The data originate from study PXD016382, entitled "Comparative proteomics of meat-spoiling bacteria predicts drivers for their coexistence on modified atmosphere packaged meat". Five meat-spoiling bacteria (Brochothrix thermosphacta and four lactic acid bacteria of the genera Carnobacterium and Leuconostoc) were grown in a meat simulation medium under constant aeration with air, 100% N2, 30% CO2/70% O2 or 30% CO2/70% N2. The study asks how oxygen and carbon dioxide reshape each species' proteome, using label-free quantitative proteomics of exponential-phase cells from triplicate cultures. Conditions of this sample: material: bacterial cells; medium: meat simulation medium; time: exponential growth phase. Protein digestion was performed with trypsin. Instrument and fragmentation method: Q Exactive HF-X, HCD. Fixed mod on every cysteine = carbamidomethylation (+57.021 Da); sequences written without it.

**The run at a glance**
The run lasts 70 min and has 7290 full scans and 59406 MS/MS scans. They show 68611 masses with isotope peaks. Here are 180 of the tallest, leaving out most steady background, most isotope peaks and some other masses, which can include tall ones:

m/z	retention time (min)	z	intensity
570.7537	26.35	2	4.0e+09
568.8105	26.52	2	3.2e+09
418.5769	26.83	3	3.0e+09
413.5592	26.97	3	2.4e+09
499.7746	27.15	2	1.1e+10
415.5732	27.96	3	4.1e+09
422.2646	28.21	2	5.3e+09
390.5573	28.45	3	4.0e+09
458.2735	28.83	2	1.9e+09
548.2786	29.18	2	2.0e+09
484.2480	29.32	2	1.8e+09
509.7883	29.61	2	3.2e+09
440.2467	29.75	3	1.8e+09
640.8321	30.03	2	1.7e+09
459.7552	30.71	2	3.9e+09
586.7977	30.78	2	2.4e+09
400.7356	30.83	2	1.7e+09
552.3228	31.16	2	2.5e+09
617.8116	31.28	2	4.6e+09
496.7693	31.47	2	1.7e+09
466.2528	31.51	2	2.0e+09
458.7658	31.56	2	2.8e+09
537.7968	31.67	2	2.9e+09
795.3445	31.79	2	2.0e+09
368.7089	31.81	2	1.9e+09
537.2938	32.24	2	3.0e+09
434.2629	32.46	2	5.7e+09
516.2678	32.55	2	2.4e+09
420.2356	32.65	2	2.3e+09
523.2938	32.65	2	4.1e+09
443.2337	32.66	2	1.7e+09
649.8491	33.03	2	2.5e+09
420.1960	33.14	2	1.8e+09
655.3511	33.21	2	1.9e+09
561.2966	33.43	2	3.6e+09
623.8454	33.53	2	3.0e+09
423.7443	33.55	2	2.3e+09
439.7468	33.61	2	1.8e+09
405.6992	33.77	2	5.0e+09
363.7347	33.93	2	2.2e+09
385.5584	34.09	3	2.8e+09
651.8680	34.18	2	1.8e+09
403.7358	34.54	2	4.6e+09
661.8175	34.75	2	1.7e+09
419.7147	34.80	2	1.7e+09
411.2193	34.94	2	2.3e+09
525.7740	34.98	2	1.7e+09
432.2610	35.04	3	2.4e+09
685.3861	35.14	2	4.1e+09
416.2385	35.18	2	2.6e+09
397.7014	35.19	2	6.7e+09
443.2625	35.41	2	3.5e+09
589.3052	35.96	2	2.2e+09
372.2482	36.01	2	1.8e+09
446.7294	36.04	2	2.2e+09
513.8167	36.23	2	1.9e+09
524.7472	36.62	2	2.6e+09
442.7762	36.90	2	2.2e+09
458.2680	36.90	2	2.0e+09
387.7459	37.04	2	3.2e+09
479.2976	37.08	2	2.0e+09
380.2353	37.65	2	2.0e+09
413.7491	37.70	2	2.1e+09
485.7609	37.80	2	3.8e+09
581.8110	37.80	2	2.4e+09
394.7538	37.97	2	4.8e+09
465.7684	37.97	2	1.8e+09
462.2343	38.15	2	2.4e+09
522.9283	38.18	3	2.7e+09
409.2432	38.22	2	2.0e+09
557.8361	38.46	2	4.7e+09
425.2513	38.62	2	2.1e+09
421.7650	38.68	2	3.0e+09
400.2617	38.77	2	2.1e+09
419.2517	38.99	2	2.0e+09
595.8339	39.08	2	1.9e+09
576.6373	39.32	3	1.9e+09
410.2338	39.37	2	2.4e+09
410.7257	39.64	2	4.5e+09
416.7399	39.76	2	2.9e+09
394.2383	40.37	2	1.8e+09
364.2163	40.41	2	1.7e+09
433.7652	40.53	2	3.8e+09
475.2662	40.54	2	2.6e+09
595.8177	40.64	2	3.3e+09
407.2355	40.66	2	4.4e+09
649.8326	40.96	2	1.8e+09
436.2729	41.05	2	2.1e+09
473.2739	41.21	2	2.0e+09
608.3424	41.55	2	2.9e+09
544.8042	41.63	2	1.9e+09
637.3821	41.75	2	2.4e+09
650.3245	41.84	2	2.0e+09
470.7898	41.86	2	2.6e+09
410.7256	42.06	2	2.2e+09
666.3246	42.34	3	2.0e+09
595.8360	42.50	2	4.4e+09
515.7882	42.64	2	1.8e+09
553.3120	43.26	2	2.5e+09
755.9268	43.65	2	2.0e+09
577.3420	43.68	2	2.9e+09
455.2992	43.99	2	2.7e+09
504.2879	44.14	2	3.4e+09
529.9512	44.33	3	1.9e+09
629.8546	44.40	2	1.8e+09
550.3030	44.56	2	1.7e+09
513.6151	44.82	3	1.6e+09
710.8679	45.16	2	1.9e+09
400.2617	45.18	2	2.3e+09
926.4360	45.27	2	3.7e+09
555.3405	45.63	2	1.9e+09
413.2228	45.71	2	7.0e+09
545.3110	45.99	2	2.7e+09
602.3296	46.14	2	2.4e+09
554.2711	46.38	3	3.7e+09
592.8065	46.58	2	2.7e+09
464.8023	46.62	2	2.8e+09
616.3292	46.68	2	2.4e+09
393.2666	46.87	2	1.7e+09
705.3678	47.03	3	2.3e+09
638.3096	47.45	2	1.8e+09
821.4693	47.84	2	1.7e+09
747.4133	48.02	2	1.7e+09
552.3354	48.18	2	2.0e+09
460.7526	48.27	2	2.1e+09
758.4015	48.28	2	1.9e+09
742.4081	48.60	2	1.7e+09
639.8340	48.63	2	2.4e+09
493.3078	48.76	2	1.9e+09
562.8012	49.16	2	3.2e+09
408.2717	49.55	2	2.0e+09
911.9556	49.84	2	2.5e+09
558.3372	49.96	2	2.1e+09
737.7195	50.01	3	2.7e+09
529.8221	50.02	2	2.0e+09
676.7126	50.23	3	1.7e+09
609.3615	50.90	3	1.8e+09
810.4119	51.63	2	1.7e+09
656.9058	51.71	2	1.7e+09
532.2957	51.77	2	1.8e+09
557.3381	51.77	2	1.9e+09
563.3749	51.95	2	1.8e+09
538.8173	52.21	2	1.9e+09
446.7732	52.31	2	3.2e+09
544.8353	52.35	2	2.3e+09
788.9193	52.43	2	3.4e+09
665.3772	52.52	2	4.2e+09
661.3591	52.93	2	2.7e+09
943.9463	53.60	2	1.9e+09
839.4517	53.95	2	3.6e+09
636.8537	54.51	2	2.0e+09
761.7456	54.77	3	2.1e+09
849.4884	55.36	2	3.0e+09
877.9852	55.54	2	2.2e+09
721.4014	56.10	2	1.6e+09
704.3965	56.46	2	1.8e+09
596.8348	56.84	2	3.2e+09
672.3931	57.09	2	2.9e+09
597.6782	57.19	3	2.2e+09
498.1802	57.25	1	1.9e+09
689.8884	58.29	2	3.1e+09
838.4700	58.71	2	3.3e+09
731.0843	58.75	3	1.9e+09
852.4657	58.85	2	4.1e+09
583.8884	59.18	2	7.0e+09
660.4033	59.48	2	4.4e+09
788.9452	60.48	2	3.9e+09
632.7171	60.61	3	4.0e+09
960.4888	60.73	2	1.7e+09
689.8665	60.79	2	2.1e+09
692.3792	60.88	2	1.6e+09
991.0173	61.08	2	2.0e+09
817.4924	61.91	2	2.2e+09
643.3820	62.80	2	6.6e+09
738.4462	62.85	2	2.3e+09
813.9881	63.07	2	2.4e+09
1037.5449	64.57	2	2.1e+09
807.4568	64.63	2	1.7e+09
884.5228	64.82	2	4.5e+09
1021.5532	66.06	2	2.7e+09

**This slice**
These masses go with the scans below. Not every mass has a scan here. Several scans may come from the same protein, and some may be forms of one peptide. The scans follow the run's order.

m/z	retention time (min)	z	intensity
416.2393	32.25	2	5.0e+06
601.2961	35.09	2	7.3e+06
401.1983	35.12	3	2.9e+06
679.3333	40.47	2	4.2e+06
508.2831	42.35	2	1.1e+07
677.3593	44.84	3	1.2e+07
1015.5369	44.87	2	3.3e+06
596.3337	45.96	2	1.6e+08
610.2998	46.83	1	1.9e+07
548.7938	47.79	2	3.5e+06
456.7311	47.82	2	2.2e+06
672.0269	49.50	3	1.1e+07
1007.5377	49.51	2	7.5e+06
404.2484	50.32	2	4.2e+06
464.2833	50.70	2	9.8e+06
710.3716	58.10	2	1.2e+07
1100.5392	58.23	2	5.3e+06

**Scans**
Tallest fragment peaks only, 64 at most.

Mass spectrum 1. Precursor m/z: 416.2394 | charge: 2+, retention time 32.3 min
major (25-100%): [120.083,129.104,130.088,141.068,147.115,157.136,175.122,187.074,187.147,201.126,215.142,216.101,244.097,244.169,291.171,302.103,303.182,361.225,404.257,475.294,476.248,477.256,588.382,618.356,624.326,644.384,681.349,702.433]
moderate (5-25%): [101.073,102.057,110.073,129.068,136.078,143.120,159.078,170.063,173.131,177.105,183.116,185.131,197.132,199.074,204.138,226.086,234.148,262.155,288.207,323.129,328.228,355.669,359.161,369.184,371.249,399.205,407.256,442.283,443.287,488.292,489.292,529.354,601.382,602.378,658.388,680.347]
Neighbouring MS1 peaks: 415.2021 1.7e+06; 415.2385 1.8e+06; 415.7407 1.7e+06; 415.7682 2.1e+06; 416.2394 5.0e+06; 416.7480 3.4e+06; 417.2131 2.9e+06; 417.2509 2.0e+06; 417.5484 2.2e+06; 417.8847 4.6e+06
Plausible peptides:
1. NELAIGSK (confidence 99%)
Fragment annotation: y(1) (147.115) | y(2) (234.148) | y(3) (291.171) | y(4) (404.257) | y(5) (475.294) | y(6) (588.382) | b(2) (244.097) | y(1)-H2O (129.104) | y(1)-NH3 (130.088) | b(2)-H2O (226.086) | a(2) (216.101) | imm. E (102.057)
Probably mixed in: ADDIIAGR, charge 2, m/z 415.73; its peaks: y(1) (175.122) | b(2) (187.074) | b(3) (302.103) | y(3) (303.182) | y(5) (529.354) | y(6) (644.384)

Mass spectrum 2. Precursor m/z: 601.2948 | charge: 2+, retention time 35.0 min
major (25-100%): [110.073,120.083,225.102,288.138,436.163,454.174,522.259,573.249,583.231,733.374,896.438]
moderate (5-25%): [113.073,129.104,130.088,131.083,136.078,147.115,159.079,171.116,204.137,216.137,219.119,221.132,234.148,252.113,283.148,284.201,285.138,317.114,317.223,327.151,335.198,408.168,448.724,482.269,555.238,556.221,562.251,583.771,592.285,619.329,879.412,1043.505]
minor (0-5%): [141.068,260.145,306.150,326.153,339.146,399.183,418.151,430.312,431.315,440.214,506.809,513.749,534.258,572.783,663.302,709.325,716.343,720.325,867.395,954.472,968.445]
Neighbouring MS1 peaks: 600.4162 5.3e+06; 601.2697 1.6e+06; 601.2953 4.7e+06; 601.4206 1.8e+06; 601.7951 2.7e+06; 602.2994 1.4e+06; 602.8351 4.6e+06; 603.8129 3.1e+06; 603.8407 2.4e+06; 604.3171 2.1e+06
Plausible peptides:
1. GTFYNHFTSK (confidence 99%)
Fragment annotation: y(1) (147.115) | y(2) (234.148) | y(3) (335.198) | y(4) (482.269) | y(5) (619.329) | y(6) (733.374) | y(7) (896.438) | y(7)²⁺ (448.724) | y(8) (1043.505) | y(8)²⁺ (522.259) | y(9)²⁺ (572.783) | b(2) (159.079) | b(3) (306.150) | b(6) (720.325) | b(7) (867.395) | b(8) (968.445) | y(1)-H2O (129.104) | y(1)-NH3 (130.088) | y(2)-H2O (216.137) | y(6)-NH3 (716.343) | y(7)-NH3 (879.412) | y(7)-NH3²⁺ (440.214) | y(8)-NH3²⁺ (513.749) | b(2)-H2O (141.068) | b(3)-H2O (288.138) | a(2) (131.083) | prec-H2O²⁺ (592.285) | internal NH (252.113) | internal HF (285.138) | internal NHF (399.183) | internal FYNH (562.251) | imm. H (110.073) | imm. F (120.083) | imm. Y (136.078)

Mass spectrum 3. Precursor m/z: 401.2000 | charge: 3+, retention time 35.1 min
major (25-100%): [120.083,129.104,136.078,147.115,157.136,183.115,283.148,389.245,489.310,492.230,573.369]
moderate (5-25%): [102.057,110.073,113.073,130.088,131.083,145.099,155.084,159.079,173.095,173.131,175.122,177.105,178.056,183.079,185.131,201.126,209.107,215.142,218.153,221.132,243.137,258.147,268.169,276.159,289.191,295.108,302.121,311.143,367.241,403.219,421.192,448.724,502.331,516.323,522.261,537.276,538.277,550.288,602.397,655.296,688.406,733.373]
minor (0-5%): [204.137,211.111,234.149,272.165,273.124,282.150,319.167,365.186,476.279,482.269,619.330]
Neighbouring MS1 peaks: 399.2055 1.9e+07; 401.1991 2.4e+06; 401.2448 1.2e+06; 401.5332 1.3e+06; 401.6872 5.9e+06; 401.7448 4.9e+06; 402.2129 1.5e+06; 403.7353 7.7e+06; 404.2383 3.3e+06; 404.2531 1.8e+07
The same neutral mass as scan 2, in a different charge state and at about the same time. The peaks in common include scan 2's b(2), y(1), y(2), y(4), y(5), y(6), y(7)²⁺ and y(8)²⁺.
Plausible peptides:
1. GTFYNHFTSK (confidence 99%)
Fragment annotation: y(1) (147.115) | y(2) (234.149) | y(4) (482.269) | y(5) (619.330) | y(6) (733.373) | y(7)²⁺ (448.724) | y(8)²⁺ (522.261) | b(2) (159.079) | y(1)-H2O (129.104) | y(1)-NH3 (130.088) | a(2) (131.083) | imm. H (110.073) | imm. F (120.083) | imm. Y (136.078)

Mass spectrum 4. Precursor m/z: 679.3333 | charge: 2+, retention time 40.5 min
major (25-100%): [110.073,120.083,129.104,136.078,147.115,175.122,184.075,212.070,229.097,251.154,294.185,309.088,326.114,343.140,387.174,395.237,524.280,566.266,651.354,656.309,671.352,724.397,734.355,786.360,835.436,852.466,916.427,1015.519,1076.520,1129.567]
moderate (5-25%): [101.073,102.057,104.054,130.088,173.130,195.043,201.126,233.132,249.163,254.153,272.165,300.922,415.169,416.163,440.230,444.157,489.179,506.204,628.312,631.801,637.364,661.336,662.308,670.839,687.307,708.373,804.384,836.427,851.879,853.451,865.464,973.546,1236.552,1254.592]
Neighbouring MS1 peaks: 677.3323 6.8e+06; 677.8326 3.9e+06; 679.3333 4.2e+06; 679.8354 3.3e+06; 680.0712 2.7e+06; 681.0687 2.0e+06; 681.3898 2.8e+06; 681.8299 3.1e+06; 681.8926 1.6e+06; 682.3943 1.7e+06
Plausible peptides:
1. NNNYQSIETFK (confidence 99%)
Fragment annotation: y(1) (147.115) | y(2) (294.185) | y(3) (395.237) | y(4) (524.280) | y(5) (637.364) | y(6) (724.397) | y(7) (852.466) | y(8) (1015.519) | y(9) (1129.567) | b(2) (229.097) | b(3) (343.140) | b(4) (506.204) | y(1)-H2O (129.104) | y(1)-NH3 (130.088) | y(7)-NH3 (835.436) | b(2)-NH3 (212.070) | b(3)-NH3 (326.114) | b(4)-NH3 (489.179) | imm. Q (101.073) | imm. E (102.057) | imm. F (120.083) | imm. Y (136.078)

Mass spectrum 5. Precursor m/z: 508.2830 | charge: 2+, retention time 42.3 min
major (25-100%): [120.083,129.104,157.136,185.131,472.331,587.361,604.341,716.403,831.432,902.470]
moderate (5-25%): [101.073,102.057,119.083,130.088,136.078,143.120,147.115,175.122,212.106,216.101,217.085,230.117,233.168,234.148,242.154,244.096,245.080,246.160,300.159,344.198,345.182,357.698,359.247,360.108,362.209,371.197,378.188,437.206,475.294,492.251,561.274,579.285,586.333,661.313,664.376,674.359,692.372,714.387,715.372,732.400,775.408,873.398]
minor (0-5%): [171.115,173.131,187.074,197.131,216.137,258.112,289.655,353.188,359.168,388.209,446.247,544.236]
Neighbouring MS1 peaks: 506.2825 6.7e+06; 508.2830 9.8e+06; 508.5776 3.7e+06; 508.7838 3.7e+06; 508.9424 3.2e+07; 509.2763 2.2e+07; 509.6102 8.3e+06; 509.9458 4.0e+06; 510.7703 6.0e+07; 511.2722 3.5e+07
Plausible peptides:
1. LADEDILAR (confidence 99%)
Fragment annotation: y(1) (175.122) | y(2) (246.160) | y(3) (359.247) | y(4) (472.331) | y(5) (587.361) | y(6) (716.403) | y(7) (831.432) | y(8) (902.470) | b(2) (185.131) | b(3) (300.159) | b(5) (544.236) | a(2) (157.136) | internal AD (187.074) | internal DE-CO (217.085) | internal DE (245.080) | internal DED (360.108) | imm. E (102.057)
Probably mixed in: KFTDSLTQEIQSK, charge 3, m/z 508.94; its peaks: y(1) (147.115) | y(2) (234.148) | y(3) (362.209) | y(4) (475.294) | b(4) (492.251) | b(5) (579.285) | y(5) (604.341) | b(6) (692.372) | y(6) (732.400)

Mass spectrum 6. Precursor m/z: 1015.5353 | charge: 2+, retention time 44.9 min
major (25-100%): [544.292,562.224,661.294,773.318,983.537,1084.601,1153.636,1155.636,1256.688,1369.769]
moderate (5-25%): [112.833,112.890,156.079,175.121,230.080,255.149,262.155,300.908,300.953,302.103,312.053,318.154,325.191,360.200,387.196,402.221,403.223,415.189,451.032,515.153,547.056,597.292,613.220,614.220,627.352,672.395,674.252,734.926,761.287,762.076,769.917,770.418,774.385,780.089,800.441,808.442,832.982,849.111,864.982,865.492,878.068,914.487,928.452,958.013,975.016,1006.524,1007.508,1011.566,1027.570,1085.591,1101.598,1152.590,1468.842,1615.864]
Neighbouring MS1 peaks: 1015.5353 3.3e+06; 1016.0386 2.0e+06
Plausible peptides:
1. DADIM(+15.99)VITAGINQKPGQSR (confidence 99%)
Fragment annotation: y(1) (175.121) | y(2) (262.155) | y(5) (544.292) | y(6) (672.395) | y(7) (800.441) | y(8) (914.487) | y(9) (1027.570) | y(10) (1084.601) | y(11) (1155.636) | y(12) (1256.688) | y(13) (1369.769) | y(14) (1468.842) | y(14)²⁺ (734.926) | y(15) (1615.864) | y(15)²⁺ (808.442) | y(16)²⁺ (864.982) | y(18)²⁺ (958.013) | b(3) (302.103) | b(4) (415.189) | b(5) (562.224) | b(6) (661.294) | b(7) (774.385) | y(16)-CH4SO²⁺ (832.982) | b(6)-CH4SO (597.292) | b(9)-H2O (928.452) | prec-CH4SO²⁺ (983.537) | prec-H2O²⁺ (1006.524) | internal IM(+15.99)V (360.200)

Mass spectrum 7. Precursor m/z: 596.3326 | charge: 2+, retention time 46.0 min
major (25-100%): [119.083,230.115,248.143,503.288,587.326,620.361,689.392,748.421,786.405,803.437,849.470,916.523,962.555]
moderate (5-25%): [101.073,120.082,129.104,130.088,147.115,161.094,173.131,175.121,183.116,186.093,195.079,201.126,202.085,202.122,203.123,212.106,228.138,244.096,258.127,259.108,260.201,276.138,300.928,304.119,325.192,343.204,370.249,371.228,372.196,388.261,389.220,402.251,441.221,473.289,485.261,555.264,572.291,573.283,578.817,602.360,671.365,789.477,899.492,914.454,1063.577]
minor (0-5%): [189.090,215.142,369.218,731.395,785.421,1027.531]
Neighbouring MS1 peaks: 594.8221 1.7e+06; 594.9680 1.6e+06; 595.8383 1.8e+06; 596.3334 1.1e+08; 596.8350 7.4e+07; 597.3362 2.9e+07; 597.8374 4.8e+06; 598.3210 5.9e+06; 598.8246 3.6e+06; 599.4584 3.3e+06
Plausible peptides:
1. QFLNSVDQLK (confidence 99%)
Fragment annotation: y(1) (147.115) | y(2) (260.201) | y(3) (388.261) | y(4) (503.288) | y(5) (602.360) | y(6) (689.392) | y(7) (803.437) | y(8) (916.523) | b(2) (276.138) | b(3) (389.220) | y(1)-H2O (129.104) | y(1)-NH3 (130.088) | y(3)-H2O (370.249) | y(7)-H2O (785.421) | y(7)-NH3 (786.405) | y(8)-NH3 (899.492) | b(2)-H2O (258.127) | b(2)-NH3 (259.108) | b(3)-NH3 (372.196) | b(4)-H2O (485.261) | b(5)-H2O (572.291) | b(6)-H2O (671.365) | b(8)-H2O (914.454) | b(9)-H2O (1027.531) | a(1) (101.073) | a(2) (248.143) | prec-H2O²⁺ (587.326) | internal NS (202.085) | internal LN (228.138) | internal DQ (244.096) | imm. F (120.082)

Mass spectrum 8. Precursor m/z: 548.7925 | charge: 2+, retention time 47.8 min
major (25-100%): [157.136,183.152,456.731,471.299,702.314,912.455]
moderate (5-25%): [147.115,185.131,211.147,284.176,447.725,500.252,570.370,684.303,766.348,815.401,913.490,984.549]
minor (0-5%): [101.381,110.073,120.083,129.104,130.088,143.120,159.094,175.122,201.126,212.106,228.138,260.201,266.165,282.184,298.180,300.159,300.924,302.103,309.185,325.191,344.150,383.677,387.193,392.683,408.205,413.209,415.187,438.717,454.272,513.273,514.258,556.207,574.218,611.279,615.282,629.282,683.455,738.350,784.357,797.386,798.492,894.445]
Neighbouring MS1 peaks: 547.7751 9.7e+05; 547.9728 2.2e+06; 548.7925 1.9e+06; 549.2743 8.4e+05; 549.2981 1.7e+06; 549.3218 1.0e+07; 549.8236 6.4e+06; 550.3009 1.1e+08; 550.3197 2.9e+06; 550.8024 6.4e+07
Plausible peptides:
1. ALPISDSEHK (confidence 99%)
Fragment annotation: y(1) (147.115) | y(2) (284.176) | y(4) (500.252) | y(5) (615.282) | y(6) (702.314) | y(7) (815.401) | y(7)²⁺ (408.205) | y(8) (912.455) | y(8)²⁺ (456.731) | y(9)²⁺ (513.273) | b(2) (185.131) | b(3) (282.184) | y(1)-H2O (129.104) | y(1)-NH3 (130.088) | y(2)-H2O (266.165) | y(6)-H2O (684.303) | y(7)-H2O (797.386) | y(8)-H2O (894.445) | y(8)-H2O²⁺ (447.725) | a(2) (157.136) | internal LP-CO (183.152) | internal IS (201.126) | internal LP (211.147) | internal PIS (298.180) | internal PISD (413.209) | internal PISDSE (629.282) | imm. H (110.073)

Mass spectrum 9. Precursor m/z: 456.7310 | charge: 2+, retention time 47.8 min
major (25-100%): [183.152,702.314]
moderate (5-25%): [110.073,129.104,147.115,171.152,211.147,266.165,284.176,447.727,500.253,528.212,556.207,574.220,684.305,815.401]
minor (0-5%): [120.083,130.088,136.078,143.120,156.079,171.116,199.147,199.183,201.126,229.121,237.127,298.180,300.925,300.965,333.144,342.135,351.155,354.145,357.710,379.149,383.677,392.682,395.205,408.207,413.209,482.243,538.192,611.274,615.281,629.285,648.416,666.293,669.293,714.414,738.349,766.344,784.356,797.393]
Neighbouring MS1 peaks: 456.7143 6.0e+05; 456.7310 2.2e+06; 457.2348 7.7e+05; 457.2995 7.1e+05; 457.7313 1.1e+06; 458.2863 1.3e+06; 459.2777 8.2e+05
Compared with scan 8, the neutral mass is about 184.12 Da lighter. The two peak together, so the shorter may have broken off the longer in the ion source. Recurring here: scan 8's y(1), y(2), y(4), y(5), y(6), y(7) and y(7)²⁺.
Plausible peptides:
1. PISDSEHK (confidence 99%)
Fragment annotation: y(1) (147.115) | y(2) (284.176) | y(4) (500.253) | y(5) (615.281) | y(6) (702.314) | y(7) (815.401) | y(7)²⁺ (408.207) | b(2) (211.147) | b(3) (298.180) | b(4) (413.209) | b(6) (629.285) | b(7) (766.344) | b(7)²⁺ (383.677) | y(1)-H2O (129.104) | y(1)-NH3 (130.088) | y(2)-H2O (266.165) | y(3)-H2O (395.205) | y(4)-H2O (482.243) | y(6)-H2O (684.305) | y(7)-H2O (797.393) | b(6)-H2O (611.274) | a(2) (183.152) | a(7) (738.349) | prec-H2O²⁺ (447.727) | internal IS (201.126) | internal SEH (354.145) | imm. H (110.073)

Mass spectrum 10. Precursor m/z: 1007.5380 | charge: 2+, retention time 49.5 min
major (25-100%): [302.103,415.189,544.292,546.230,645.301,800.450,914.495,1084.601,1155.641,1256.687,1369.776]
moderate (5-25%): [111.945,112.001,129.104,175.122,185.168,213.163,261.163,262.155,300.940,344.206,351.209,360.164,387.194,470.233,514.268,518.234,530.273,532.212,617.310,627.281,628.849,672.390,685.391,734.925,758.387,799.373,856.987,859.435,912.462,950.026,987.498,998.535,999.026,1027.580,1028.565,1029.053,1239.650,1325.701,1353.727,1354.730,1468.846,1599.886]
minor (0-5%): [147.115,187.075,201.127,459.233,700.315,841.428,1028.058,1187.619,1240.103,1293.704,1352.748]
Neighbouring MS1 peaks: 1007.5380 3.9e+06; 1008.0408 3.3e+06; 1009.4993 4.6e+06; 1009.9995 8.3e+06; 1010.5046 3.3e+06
Against scan 6, this peptide measures about 15.99 Da lighter. Shared peaks include scan 6's y(8), y(9), y(10), y(11), y(12), y(13), y(14) and y(14)²⁺. Shifted by that mass, divided by the ion's charge: that scan's b(5) to 546.230, b(6) to 645.301, b(7) to 758.387, y(15) to 1599.886, y(16)²⁺ to 856.987.
Plausible peptides:
1. DADIMVITAGINQKPGQSR (confidence 99%)
Fragment annotation: y(1) (175.122) | y(2) (262.155) | y(5) (544.292) | y(6) (672.390) | y(7) (800.450) | y(8) (914.495) | y(9) (1027.580) | y(10) (1084.601) | y(11) (1155.641) | y(12) (1256.687) | y(12)²⁺ (628.849) | y(13) (1369.776) | y(13)²⁺ (685.391) | y(14) (1468.846) | y(14)²⁺ (734.925) | y(15) (1599.886) | y(16)²⁺ (856.987) | y(18)²⁺ (950.026) | b(2) (187.075) | b(3) (302.103) | b(4) (415.189) | b(5) (546.230) | b(6) (645.301) | b(7) (758.387) | b(8) (859.435) | b(10) (987.498) | y(13)-NH3 (1352.748) | b(8)-H2O (841.428) | b(9)-H2O (912.462) | a(4) (387.194) | a(5) (518.234) | a(6) (617.310) | prec-H2O²⁺ (998.535) | prec-NH3²⁺ (999.026) | internal VI-CO (185.168) | internal VI (213.163) | internal IMV (344.206) | internal DIM (360.164) | internal DIMV (459.233)

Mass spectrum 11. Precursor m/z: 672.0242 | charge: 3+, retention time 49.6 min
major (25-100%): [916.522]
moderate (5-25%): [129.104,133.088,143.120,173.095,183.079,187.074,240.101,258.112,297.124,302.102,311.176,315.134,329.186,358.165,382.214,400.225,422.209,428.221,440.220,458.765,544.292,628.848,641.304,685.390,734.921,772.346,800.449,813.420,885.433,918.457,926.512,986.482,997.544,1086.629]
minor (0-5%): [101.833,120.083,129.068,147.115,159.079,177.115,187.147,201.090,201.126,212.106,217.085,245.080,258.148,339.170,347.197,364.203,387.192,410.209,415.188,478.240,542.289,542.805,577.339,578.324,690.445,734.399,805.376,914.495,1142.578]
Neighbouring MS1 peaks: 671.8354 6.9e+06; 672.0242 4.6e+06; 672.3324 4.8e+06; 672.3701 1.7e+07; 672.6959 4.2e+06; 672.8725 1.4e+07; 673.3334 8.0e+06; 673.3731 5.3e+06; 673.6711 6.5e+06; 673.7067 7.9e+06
Same neutral mass as scan 10, in a different charge state and at about the same time. The peaks in common include scan 10's b(3), b(4), y(5), y(7), y(8), y(12)²⁺, y(13)²⁺ and y(14)²⁺.
Plausible peptides:
1. DADIMVITAGINQKPGQSR (confidence 90%)
Fragment annotation: y(5) (544.292) | y(7) (800.449) | y(8) (914.495) | y(10)²⁺ (542.805) | y(11)²⁺ (578.324) | y(12)²⁺ (628.848) | y(13)²⁺ (685.390) | y(14)²⁺ (734.921) | b(2) (187.074) | b(3) (302.102) | b(4) (415.188) | a(2) (159.079) | a(4) (387.192)
Probably mixed in: EAGVTIMYMAEK, charge 2, m/z 671.83; its peaks: y(1) (147.115) | b(2) (201.090) | b(3) (258.112) | y(3) (347.197) | y(4) (478.240) | y(5) (641.304) | y(6) (772.346) | y(7) (885.433) | y(8) (986.482) | y(10) (1142.578)

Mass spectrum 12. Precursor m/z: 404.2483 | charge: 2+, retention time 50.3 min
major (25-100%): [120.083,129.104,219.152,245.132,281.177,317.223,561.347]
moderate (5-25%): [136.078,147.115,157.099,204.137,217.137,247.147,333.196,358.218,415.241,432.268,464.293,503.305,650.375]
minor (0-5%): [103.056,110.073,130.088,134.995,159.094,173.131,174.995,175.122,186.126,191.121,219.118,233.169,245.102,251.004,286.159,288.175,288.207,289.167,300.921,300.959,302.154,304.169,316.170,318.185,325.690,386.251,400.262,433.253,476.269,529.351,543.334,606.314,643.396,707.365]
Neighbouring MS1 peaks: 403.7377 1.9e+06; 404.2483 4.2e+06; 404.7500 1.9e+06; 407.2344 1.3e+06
Plausible peptides:
1. FVPFIGK (confidence 98%)
Fragment annotation: y(1) (147.115) | y(2) (204.137) | y(3) (317.223) | y(4) (464.293) | y(5) (561.347) | y(5)²⁺ (281.177) | b(2) (247.147) | y(1)-H2O (129.104) | y(1)-NH3 (130.088) | y(2)-H2O (186.126) | y(6)-NH3 (643.396) | a(2) (219.152) | internal PF-CO (217.137) | internal PF (245.132) | internal FIG (318.185) | internal PFI (358.218) | internal PFIG (415.241) | imm. F (120.083)
Probably mixed in: GVFAVWK, charge 2, m/z 403.74; its peaks: b(2) (157.099) | b(3) (304.169) | y(2) (333.196) | y(3) (432.268) | y(4) (503.305) | y(5) (650.375)

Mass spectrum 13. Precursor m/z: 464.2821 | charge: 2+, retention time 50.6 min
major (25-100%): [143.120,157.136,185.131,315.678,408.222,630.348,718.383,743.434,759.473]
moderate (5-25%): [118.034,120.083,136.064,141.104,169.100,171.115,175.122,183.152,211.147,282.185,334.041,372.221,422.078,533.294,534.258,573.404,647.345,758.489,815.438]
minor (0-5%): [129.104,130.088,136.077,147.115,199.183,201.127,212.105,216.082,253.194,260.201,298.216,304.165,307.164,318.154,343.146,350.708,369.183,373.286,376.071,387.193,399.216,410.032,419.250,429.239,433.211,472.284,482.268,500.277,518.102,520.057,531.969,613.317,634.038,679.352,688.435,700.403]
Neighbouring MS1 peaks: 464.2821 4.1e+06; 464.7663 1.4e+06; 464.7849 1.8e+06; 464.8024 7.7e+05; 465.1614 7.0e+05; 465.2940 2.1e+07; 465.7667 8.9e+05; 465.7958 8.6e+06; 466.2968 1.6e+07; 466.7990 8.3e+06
Plausible peptides:
1. AILPNMLR (confidence 99%)
Fragment annotation: y(1) (175.122) | y(3) (419.250) | y(4) (533.294) | y(5) (630.348) | y(5)²⁺ (315.678) | y(6) (743.434) | y(6)²⁺ (372.221) | b(2) (185.131) | b(3) (298.216) | y(5)-NH3 (613.317) | y(5)-NH3²⁺ (307.164) | a(2) (157.136) | internal LP-CO (183.152) | internal LP (211.147) | internal PN (212.105) | internal PNM (343.146)

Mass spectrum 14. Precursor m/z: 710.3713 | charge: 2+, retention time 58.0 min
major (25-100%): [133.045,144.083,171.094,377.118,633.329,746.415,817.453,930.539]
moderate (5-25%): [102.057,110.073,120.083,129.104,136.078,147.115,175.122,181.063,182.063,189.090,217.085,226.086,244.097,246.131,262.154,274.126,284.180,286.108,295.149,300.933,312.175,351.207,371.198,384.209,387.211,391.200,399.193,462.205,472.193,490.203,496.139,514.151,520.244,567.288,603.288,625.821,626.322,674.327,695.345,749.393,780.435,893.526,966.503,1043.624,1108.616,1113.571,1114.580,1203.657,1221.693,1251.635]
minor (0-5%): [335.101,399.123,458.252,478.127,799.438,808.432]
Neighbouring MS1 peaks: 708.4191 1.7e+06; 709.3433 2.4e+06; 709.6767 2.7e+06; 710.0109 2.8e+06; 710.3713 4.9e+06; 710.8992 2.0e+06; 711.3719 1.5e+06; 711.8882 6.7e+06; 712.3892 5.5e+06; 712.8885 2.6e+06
Plausible peptides:
1. SECLIAILEESR (confidence 99%)
Fragment annotation: y(1) (175.122) | y(2) (262.154) | y(3) (391.200) | y(4) (520.244) | y(5) (633.329) | y(6) (746.415) | y(7) (817.453) | y(8) (930.539) | y(9) (1043.624) | y(10) (1203.657) | b(2) (217.085) | b(3) (377.118) | b(4) (490.203) | b(5) (603.288) | b(6) (674.327) | y(7)-H2O (799.438) | b(4)-H2O (472.193) | a(2) (189.090) | a(4) (462.205) | internal CL-CO (246.131) | internal CL (274.126) | internal CLI (387.211) | internal CLIA (458.252) | imm. E (102.057) | imm. C(cam) (133.045)
Probably mixed in: ENGDDVFVHFSAIQSEGFK, charge 3, m/z 709.34; its peaks: y(1) (147.115) | b(2) (244.097) | y(3) (351.207) | y(5) (567.288) | y(6) (695.345) | y(7) (808.432) | y(9) (966.503) | y(10) (1113.571)

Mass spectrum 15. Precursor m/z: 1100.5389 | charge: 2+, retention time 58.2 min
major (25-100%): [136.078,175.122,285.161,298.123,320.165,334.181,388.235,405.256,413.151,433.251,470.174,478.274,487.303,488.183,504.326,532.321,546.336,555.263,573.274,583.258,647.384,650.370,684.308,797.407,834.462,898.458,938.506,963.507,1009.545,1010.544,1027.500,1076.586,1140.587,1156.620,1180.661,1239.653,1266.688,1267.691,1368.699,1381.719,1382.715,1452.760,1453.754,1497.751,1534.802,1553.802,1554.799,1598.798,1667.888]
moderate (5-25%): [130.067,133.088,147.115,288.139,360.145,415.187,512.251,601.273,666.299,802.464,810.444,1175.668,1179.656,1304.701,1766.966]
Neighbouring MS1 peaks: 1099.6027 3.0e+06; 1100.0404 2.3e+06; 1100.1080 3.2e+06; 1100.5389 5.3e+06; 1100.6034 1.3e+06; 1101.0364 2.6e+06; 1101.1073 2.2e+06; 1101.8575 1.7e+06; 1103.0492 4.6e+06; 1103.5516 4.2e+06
Plausible peptides:
1. EWDGITEEVLETM(+15.99)YVNVR picked at isotope +1 (confidence 99%)
Fragment annotation: y(1) (175.122) | y(3) (388.235) | y(4) (487.303) | y(5) (650.370) | y(6) (797.407) | y(7) (898.458) | y(8) (1027.500) | y(9) (1140.587) | y(10) (1239.653) | y(11) (1368.699) | y(12) (1497.751) | y(13) (1598.798) | b(4) (488.183) | b(5) (601.273) | y(7)-CH4SO (834.462) | y(8)-CH4SO (963.507) | y(9)-CH4SO (1076.586) | y(11)-CH4SO (1304.701) | y(13)-CH4SO (1534.802) | b(2)-H2O (298.123) | b(3)-H2O (413.151) | b(4)-H2O (470.174) | b(5)-H2O (583.258) | b(6)-H2O (684.308) | a(2) (288.139) | a(5) (573.274) | internal TEE (360.145) | imm. Y (136.078)

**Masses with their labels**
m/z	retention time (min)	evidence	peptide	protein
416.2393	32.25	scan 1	NELAIGSK	Putative transcriptional regulator (TetR/AcrR family) (A0A1D2L5Z2)
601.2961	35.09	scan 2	GTFYNHFTSK	Putative transcriptional regulator (TetR/AcrR family) (A0A1D2L5Z2)
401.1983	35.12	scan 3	GTFYNHFTSK	Putative transcriptional regulator (TetR/AcrR family) (A0A1D2L5Z2)
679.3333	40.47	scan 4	NNNYQSIETFK	Ribonuclease G (A0A1D2LAE1)
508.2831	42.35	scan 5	LADEDILAR	Putative transcriptional regulator (TetR/AcrR family) (A0A1D2L5Z2)
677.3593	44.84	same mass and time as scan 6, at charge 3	DADIM(+15.99)VITAGINQKPGQSR	lctE
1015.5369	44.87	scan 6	DADIM(+15.99)VITAGINQKPGQSR	lctE
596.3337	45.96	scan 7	QFLNSVDQLK	lctE
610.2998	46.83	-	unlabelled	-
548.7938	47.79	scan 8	ALPISDSEHK	lctE
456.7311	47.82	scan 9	PISDSEHK	lctE
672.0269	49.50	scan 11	DADIMVITAGINQKPGQSR	lctE
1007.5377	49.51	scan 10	DADIMVITAGINQKPGQSR	lctE
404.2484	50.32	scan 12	FVPFIGK	Uncharacterized protein (A0A2X0QBU2)
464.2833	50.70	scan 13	AILPNMLR	Putative transcriptional regulator (TetR/AcrR family) (A0A1D2L5Z2)
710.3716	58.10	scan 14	SECLIAILEESR	Putative transcriptional regulator (TetR/AcrR family) (A0A1D2L5Z2)
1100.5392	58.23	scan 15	EWDGITEEVLETM(+15.99)YVNVR picked at isotope +1	lctE

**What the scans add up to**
- Scans 1, 2, 3, 5, 13 and 14: 5 peptides of Putative transcriptional regulator (TetR/AcrR family) (BTBSAS_140046, A0A1D2L5Z2). These scans cover residues 38-59, 67-83 and 184-191 of its 294 residues.
- Scans 6, 7, 8, 9, 10, 11 and 15: 5 peptides of L-lactate dehydrogenase (lctE, A0A1D2KFU4). These scans cover residues 73-91, 198-215 and 284-303 of its 310 residues.